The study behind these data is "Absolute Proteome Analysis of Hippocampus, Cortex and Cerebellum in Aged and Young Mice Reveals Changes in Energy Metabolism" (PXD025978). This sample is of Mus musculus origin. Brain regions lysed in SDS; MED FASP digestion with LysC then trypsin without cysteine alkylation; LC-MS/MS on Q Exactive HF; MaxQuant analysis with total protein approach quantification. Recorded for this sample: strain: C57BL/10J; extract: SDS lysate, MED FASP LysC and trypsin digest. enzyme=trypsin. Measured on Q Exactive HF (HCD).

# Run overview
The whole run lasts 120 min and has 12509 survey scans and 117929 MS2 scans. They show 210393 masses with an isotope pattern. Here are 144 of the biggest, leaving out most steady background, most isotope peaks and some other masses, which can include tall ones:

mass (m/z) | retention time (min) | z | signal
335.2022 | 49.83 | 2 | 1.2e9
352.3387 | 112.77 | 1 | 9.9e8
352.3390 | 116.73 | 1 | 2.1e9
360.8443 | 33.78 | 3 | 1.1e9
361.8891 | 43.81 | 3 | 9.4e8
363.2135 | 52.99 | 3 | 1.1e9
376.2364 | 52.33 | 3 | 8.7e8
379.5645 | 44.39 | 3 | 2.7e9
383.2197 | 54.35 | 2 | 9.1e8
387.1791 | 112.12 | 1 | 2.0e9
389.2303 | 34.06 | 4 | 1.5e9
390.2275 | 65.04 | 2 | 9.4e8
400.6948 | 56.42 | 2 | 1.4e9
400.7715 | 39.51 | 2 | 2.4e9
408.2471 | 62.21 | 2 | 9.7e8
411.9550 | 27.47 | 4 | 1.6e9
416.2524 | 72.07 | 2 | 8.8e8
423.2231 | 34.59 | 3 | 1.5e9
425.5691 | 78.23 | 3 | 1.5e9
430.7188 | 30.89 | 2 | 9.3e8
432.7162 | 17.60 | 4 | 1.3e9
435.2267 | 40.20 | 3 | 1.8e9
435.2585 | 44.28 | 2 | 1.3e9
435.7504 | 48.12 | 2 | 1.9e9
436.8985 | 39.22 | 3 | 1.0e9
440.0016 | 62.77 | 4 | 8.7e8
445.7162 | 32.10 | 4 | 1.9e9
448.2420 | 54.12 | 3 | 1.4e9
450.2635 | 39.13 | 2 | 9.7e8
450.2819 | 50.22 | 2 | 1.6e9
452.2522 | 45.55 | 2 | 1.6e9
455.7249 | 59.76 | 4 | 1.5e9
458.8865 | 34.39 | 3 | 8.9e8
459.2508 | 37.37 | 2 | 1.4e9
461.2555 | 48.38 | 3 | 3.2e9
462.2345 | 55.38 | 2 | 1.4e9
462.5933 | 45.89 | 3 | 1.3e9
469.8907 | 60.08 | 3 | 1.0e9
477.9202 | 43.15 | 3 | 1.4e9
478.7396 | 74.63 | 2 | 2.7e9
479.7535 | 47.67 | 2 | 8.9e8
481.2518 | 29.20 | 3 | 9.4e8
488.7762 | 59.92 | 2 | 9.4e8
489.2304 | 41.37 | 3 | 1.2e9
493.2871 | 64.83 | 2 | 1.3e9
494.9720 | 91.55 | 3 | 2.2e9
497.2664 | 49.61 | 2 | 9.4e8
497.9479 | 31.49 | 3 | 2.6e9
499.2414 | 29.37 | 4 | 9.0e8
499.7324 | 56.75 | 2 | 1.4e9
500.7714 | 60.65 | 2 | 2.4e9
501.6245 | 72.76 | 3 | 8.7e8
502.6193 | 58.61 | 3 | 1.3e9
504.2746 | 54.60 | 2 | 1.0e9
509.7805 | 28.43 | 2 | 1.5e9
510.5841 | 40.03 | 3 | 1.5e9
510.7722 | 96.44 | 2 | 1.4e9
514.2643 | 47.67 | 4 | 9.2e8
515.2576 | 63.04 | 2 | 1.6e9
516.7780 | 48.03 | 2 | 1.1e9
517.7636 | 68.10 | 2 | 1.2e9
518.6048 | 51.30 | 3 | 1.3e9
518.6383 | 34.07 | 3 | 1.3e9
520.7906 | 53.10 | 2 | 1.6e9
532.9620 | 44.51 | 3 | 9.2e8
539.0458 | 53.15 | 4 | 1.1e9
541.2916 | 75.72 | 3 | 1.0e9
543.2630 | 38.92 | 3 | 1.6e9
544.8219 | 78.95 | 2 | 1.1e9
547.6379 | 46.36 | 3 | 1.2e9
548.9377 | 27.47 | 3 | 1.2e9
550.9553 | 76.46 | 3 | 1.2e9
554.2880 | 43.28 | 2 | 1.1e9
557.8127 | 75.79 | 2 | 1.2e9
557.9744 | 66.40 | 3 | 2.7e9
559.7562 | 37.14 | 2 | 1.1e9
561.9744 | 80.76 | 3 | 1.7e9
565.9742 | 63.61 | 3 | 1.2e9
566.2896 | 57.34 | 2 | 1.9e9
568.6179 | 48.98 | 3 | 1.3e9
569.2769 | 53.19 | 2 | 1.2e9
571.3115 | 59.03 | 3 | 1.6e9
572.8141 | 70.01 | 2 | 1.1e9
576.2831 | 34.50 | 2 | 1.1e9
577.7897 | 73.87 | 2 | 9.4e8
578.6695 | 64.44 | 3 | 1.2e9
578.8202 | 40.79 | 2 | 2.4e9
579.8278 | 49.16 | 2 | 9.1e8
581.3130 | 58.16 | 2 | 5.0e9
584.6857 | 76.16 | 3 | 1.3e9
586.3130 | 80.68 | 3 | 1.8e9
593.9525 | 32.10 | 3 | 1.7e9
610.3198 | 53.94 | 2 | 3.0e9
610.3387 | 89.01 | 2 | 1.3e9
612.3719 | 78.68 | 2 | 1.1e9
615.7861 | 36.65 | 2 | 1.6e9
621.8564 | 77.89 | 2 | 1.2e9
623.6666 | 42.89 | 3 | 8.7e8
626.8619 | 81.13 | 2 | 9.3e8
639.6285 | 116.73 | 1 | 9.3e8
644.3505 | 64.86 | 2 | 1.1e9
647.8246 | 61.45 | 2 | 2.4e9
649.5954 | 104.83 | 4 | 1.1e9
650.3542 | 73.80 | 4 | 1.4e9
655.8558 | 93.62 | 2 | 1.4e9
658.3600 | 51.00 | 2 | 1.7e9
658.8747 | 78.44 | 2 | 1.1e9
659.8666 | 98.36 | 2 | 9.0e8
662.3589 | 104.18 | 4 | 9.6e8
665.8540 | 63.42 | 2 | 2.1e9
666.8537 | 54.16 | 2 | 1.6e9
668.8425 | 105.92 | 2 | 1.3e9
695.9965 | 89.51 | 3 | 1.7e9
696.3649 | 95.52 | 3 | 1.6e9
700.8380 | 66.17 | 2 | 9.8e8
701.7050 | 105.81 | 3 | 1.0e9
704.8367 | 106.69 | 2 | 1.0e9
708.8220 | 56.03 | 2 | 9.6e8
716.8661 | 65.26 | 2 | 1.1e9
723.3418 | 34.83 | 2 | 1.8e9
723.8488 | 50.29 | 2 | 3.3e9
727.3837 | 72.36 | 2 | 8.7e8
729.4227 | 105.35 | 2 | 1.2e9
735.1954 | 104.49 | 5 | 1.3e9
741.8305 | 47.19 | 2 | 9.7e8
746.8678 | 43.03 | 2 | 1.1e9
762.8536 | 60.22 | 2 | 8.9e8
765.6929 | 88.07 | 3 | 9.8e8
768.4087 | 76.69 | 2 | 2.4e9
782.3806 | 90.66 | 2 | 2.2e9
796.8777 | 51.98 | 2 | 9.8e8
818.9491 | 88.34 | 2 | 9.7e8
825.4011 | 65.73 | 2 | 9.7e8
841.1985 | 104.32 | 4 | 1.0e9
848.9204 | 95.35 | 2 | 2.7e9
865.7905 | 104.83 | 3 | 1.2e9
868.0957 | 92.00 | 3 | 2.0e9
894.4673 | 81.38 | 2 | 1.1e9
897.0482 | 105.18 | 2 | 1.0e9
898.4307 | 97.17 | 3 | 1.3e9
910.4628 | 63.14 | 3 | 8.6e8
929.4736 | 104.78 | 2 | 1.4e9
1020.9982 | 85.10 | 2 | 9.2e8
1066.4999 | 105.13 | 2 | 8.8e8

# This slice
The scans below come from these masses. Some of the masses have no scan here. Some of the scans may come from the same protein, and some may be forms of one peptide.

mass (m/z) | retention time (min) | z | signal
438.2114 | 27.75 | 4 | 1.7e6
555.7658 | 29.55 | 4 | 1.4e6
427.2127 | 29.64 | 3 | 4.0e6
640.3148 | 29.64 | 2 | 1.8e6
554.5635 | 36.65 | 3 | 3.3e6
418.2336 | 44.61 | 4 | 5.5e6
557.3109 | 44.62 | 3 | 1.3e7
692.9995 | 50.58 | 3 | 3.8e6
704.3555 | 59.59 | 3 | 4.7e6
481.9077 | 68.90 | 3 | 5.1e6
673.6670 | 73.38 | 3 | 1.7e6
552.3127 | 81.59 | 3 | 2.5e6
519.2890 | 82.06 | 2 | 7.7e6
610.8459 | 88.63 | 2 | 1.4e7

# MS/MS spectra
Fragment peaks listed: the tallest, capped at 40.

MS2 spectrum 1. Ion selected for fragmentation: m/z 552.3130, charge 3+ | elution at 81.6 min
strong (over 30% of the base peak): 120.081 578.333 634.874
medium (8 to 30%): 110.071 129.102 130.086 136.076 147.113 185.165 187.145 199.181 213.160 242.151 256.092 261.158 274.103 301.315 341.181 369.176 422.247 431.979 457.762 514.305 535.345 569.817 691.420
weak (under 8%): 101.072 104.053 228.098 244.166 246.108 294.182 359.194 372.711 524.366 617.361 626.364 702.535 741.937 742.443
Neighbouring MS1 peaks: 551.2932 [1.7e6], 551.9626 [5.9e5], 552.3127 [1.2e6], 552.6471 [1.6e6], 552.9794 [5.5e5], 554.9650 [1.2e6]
Annotated peaks: [(372.711, "y7^2"), (422.247, "y8^2"), (457.762, "y9^2"), (514.305, "y10^2"), (578.333, "y11^2"), (634.874, "y12^2"), (691.420, "y13^2"), (741.937, "y14^2"), (274.103, "b3"), (569.817, "y11-NH3^2"), (626.364, "y12-NH3^2"), (256.092, "b3-H2O"), (369.176, "b4-H2O"), (246.108, "a3"), (242.151, "int LQ"), (101.072, "immonium Q"), (742.443, "y14^2+i")]
Top hit: N[Deamidated]GTILQLAVSPSRAAR
Certainty: 0.90
Protein: Engulfment and cell motility protein 2 (Elmo2, Q8BHL5)

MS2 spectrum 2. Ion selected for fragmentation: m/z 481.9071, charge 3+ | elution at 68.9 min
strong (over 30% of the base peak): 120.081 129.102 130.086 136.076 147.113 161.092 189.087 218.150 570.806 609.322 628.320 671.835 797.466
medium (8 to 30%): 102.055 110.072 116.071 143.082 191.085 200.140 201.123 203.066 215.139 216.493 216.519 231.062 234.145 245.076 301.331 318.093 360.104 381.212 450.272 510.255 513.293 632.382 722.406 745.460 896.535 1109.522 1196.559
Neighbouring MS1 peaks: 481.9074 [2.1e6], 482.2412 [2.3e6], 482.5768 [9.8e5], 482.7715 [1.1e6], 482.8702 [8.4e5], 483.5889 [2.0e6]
Annotated peaks: [(147.113, "y1"), (218.150, "y2"), (797.466, "y6"), (896.535, "y7"), (513.293, "y8^2"), (570.806, "y9^2"), (628.320, "y10^2"), (671.835, "y11^2"), (189.087, "b2"), (129.102, "y1-H2O"), (130.086, "y1-NH3"), (200.140, "y2-H2O"), (201.123, "y2-NH3"), (161.092, "a2"), (203.066, "int SD"), (231.062, "int DD"), (245.076, "int DE"), (318.093, "int SDD"), (360.104, "int DDE"), (102.055, "immonium E"), (120.081, "immonium F"), (136.076, "immonium Y")]
Top hit: TSDDEVFRYLAK
Certainty: 0.99
Protein: Carboxypeptidase D (Cpd, O89001)

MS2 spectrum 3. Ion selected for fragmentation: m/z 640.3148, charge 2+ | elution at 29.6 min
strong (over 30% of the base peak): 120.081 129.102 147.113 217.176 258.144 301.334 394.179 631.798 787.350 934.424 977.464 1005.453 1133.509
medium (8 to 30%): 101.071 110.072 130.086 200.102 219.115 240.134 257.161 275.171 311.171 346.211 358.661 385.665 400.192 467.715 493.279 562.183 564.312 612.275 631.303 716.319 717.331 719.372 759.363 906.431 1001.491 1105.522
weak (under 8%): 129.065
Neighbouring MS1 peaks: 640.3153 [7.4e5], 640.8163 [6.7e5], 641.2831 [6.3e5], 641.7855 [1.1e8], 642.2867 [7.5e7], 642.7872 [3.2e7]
Annotated peaks: [(147.113, "y1"), (275.171, "y2"), (346.211, "y3"), (493.279, "y4"), (564.312, "y5"), (400.192, "b3"), (716.319, "b6"), (358.661, "b6^2"), (787.350, "b7"), (394.179, "b7^2"), (934.424, "b8"), (467.715, "b8^2"), (1005.453, "b9"), (1133.509, "b10"), (129.102, "y1-H2O"), (130.086, "y1-NH3"), (257.161, "y2-H2O"), (258.144, "y2-NH3"), (977.464, "y9-H2O"), (1105.522, "y10-H2O"), (385.665, "b7-NH3^2"), (631.303, "p-H2O^2"), (631.798, "p-NH3^2"), (200.102, "int AQ"), (101.071, "immonium Q"), (120.081, "immonium F")]
Top hit: RQDMANAFAQK
Certainty: 0.99
Protein: a variant or close relative of Engulfment and cell motility protein 2 (Elmo2, Q8BHL5)

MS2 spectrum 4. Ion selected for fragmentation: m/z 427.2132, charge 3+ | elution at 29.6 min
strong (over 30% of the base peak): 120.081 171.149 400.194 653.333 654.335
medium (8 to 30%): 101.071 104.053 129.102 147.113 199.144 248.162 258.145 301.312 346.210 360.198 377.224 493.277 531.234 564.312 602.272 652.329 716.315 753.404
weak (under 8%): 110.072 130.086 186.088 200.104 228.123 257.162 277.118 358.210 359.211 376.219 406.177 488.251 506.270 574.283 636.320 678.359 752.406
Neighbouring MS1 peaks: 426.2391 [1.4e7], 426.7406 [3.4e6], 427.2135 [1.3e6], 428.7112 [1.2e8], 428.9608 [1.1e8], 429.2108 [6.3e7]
Same neutral mass as scan 3, in a different charge state and at about the same time. The peaks in common include that scan's b3, b6, y1, y3, y4 and y5.
Annotated peaks: [(147.113, "y1"), (346.210, "y3"), (493.277, "y4"), (564.312, "y5"), (678.359, "y6"), (400.194, "b3"), (531.234, "b4"), (602.272, "b5"), (716.315, "b6"), (129.102, "y1-H2O"), (130.086, "y1-NH3"), (257.162, "y2-H2O"), (258.145, "y2-NH3"), (101.071, "immonium Q"), (104.053, "immonium M"), (120.081, "immonium F")]
Top hit: RQDMANAFAQK
Certainty: 0.99
Protein: a variant or close relative of Engulfment and cell motility protein 2 (Elmo2, Q8BHL5)

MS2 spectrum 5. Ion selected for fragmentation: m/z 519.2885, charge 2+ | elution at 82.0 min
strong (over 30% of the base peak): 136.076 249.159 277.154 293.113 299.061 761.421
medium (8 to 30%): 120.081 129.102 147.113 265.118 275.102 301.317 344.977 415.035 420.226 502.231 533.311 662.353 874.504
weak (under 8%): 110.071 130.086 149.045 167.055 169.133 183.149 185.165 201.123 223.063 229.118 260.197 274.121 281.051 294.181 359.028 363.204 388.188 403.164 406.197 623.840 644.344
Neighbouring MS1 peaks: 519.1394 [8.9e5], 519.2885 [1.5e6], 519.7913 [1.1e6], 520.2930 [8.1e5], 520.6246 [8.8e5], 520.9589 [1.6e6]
Annotated peaks: [(147.113, "y1"), (260.197, "y2"), (363.204, "y3"), (420.226, "y4"), (533.311, "y5"), (662.353, "y6"), (761.421, "y7"), (874.504, "y8"), (277.154, "b2"), (129.102, "y1-H2O"), (130.086, "y1-NH3"), (644.344, "y6-H2O"), (249.159, "a2"), (201.123, "int VE-CO"), (229.118, "int VE"), (274.121, "int LGC"), (403.164, "int ELGC"), (136.076, "immonium Y")]
Top hit: YLVELGCIK
Certainty: 0.99
Protein: Importin subunit alpha-5 (Kpna1, Q60960)

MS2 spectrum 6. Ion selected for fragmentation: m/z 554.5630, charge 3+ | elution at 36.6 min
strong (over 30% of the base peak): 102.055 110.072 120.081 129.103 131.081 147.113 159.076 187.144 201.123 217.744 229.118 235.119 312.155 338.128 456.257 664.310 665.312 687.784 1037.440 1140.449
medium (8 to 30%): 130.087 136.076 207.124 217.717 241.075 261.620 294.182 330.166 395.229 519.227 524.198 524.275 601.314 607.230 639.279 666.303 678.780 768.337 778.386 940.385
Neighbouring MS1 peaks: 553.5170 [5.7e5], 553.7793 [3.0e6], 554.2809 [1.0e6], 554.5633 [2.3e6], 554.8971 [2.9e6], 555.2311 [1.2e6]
Annotated peaks: [(147.113, "y1"), (294.182, "y2"), (395.229, "y3"), (524.275, "y4"), (768.337, "y6"), (940.385, "y8"), (1037.440, "y9"), (519.227, "y9^2"), (1140.449, "y10"), (687.784, "y12^2"), (159.076, "b2"), (261.620, "b5^2"), (129.103, "y1-H2O"), (130.087, "y1-NH3"), (678.780, "y12-H2O^2"), (607.230, "b6-H2O"), (131.081, "a2"), (207.124, "int PH-CO"), (235.119, "int PH"), (241.075, "int HC"), (338.128, "int PHC"), (102.055, "immonium E"), (110.072, "immonium H"), (120.081, "immonium F")]
Top hit: TGEPHCPGDEDETFK
Certainty: 0.99
Protein: Carboxypeptidase D (Cpd, O89001)

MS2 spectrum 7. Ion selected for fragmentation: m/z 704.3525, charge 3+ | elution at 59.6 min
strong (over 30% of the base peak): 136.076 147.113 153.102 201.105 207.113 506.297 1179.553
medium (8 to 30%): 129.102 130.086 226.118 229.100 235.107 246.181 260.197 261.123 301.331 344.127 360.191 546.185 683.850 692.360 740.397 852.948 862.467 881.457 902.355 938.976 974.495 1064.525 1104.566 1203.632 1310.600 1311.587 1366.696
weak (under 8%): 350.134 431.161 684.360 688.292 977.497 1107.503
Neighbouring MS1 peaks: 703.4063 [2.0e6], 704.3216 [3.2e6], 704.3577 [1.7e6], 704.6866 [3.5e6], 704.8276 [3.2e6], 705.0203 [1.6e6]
Annotated peaks: [(147.113, "y1"), (260.197, "y2"), (1104.566, "y9"), (1203.632, "y10"), (1366.696, "y11"), (683.850, "y11^2"), (740.397, "y12^2"), (852.948, "y14^2"), (881.457, "y15^2"), (938.976, "y16^2"), (974.495, "y17^2"), (235.107, "b2"), (350.134, "b3"), (129.102, "y1-H2O"), (130.086, "y1-NH3"), (207.113, "a2"), (226.118, "int PQ"), (136.076, "immonium Y")]
Top hit: YADGPQLYVTEQTRNDIK
Certainty: 0.99
Protein: Engulfment and cell motility protein 2 (Elmo2, Q8BHL5)

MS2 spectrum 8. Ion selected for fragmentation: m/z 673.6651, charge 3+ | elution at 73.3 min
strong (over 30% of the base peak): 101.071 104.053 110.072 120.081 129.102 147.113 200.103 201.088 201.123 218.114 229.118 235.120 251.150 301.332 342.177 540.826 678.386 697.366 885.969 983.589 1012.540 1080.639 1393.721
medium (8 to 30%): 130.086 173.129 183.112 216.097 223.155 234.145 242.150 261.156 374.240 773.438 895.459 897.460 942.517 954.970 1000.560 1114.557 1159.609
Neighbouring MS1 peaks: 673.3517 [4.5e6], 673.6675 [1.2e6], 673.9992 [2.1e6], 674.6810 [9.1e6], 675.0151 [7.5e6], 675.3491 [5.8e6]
Annotated peaks: [(147.113, "y1"), (983.589, "y8"), (1080.639, "y9"), (540.826, "y9^2"), (129.102, "y1-H2O"), (130.086, "y1-NH3"), (101.071, "immonium Q"), (104.053, "immonium M"), (120.081, "immonium F")]
Top hit: MSQDDFQSPPIVELREK
Certainty: 0.90
Protein: Engulfment and cell motility protein 2 (Elmo2, Q8BHL5)

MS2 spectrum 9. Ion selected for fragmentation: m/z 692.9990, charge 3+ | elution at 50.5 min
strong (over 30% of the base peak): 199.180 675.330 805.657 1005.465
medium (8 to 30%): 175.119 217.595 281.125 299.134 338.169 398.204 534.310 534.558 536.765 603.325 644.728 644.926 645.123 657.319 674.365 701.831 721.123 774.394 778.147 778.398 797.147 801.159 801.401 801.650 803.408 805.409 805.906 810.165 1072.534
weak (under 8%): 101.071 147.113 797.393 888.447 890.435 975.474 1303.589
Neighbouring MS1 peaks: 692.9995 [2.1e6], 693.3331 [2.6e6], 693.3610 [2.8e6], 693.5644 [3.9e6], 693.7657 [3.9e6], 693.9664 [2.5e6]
Annotated peaks: [(147.113, "y1"), (675.330, "y7"), (338.169, "y7^2"), (774.394, "y8"), (888.447, "y9"), (975.474, "y10"), (1072.534, "y11"), (536.765, "y11^2"), (603.325, "b5"), (674.365, "b6"), (803.408, "b7"), (890.435, "b8"), (1005.465, "b9"), (1303.589, "b12"), (701.831, "b13^2"), (281.125, "y6-NH3^2"), (657.319, "y7-H2O"), (299.134, "int PSN"), (398.204, "int PSNV")]
Top hit: RIAFDAESDPSNVPGSGTEK
Certainty: 0.99
Protein: Engulfment and cell motility protein 2 (Elmo2, Q8BHL5)

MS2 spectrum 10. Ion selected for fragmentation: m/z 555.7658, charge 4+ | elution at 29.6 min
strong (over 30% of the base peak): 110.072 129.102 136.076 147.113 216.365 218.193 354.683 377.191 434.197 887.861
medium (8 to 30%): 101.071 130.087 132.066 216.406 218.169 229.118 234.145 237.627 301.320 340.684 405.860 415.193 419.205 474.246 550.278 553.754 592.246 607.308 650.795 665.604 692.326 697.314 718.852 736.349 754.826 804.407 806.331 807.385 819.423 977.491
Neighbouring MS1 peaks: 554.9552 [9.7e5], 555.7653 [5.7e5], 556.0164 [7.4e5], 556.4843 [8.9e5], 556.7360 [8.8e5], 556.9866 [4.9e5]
Annotated peaks: [(147.113, "y1"), (234.145, "y2"), (607.308, "y6"), (736.349, "y7"), (807.385, "y8"), (977.491, "y10"), (692.326, "y14^2"), (377.191, "b3"), (474.246, "b4"), (237.627, "b4^2"), (354.683, "b6^2"), (419.205, "b7^2"), (553.754, "b10^2"), (415.193, "b11^3"), (650.795, "b12^2"), (434.197, "b12^3"), (129.102, "y1-H2O"), (130.087, "y1-NH3"), (101.071, "immonium Q"), (110.072, "immonium H"), (136.076, "immonium Y")]
Top hit: RYGPPHEPDGHGLAESAQSSK
Certainty: 0.99
Protein: Transcription factor 20 (Tcf20, Q9EPQ8)

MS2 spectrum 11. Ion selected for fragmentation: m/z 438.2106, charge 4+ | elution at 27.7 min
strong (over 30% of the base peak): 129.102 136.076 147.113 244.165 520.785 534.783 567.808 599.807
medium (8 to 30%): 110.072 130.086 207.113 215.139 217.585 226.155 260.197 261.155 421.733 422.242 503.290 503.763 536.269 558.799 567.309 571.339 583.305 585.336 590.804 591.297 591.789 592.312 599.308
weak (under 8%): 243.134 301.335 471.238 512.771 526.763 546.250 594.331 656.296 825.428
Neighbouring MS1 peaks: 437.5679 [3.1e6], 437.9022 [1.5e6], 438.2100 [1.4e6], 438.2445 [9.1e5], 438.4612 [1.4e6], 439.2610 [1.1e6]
Annotated peaks: [(147.113, "y1"), (260.197, "y2"), (503.290, "y4"), (243.134, "y6^3"), (129.102, "y1-H2O"), (130.086, "y1-NH3"), (207.113, "a2"), (110.072, "immonium H"), (136.076, "immonium Y")]
Top hit: AYNSYSHLSHSQDIK
Certainty: 0.90
Protein: Transcription factor 20 (Tcf20, Q9EPQ8)

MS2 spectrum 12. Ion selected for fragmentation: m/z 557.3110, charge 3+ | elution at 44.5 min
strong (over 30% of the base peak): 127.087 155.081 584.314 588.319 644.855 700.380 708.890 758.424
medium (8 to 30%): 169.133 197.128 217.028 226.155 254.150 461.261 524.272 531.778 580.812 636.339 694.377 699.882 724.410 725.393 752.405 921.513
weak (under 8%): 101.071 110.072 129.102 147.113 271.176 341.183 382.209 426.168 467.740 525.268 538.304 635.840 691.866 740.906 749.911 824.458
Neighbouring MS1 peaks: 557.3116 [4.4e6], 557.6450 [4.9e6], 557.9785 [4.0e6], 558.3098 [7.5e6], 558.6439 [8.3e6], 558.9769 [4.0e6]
Annotated peaks: [(147.113, "y1"), (531.778, "y8^2"), (588.319, "y9^2"), (644.855, "y10^2"), (708.890, "y11^2"), (758.424, "y12^2"), (538.304, "y13^3"), (155.081, "b2"), (254.150, "b3"), (382.209, "b4"), (129.102, "y1-H2O"), (699.882, "y11-H2O^2"), (700.380, "y11-NH3^2"), (749.911, "y12-NH3^2"), (127.087, "a2"), (226.155, "a3"), (169.133, "int PV-CO"), (197.128, "int PV"), (101.071, "immonium Q")]
Top hit: GPVQLIQQSEMRRK
Certainty: 0.99
Protein: BTB/POZ domain-containing protein KCTD16 (Kctd16, Q5DTY9)
Probably co-isolated: ARLAGDPAPVVNDIHK [z=3] - b6 584.314, y6 725.393, b8 752.405, y7 824.458, y8 921.513

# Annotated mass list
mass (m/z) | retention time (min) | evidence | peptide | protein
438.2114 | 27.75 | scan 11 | AYNSYSHLSHSQDIK | Tcf20
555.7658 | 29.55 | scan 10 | RYGPPHEPDGHGLAESAQSSK | Tcf20
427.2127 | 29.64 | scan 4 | RQDMANAFAQK | a variant or close relative of Elmo2
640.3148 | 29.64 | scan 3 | RQDMANAFAQK | a variant or close relative of Elmo2
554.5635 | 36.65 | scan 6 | TGEPHCPGDEDETFK | Cpd
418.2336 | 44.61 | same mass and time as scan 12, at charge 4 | GPVQLIQQSEMRRK | Kctd16
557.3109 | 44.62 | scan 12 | GPVQLIQQSEMRRK | Kctd16
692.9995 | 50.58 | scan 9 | RIAFDAESDPSNVPGSGTEK | Elmo2
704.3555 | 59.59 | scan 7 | YADGPQLYVTEQTRNDIK | Elmo2
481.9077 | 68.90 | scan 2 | TSDDEVFRYLAK | Cpd
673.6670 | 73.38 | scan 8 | MSQDDFQSPPIVELREK | Elmo2
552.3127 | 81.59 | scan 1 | N[Deamidated]GTILQLAVSPSRAAR | Elmo2
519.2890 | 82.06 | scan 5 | YLVELGCIK | Kpna1
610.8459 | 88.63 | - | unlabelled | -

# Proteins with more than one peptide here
- Scans 1, 3, 4, 7, 8 and 9: 5 peptides of Engulfment and cell motility protein 2 (Elmo2, Q8BHL5) or of its close relatives.
- Scans 2 and 6: 2 peptides of Carboxypeptidase D (Cpd, O89001). These scans cover residues 281-292 and 303-317 of its 1377 residues.
- Scans 10 and 11: 2 peptides of Transcription factor 20 (Tcf20, Q9EPQ8). These scans cover residues 1239-1259 and 1323-1337 of its 1987 residues.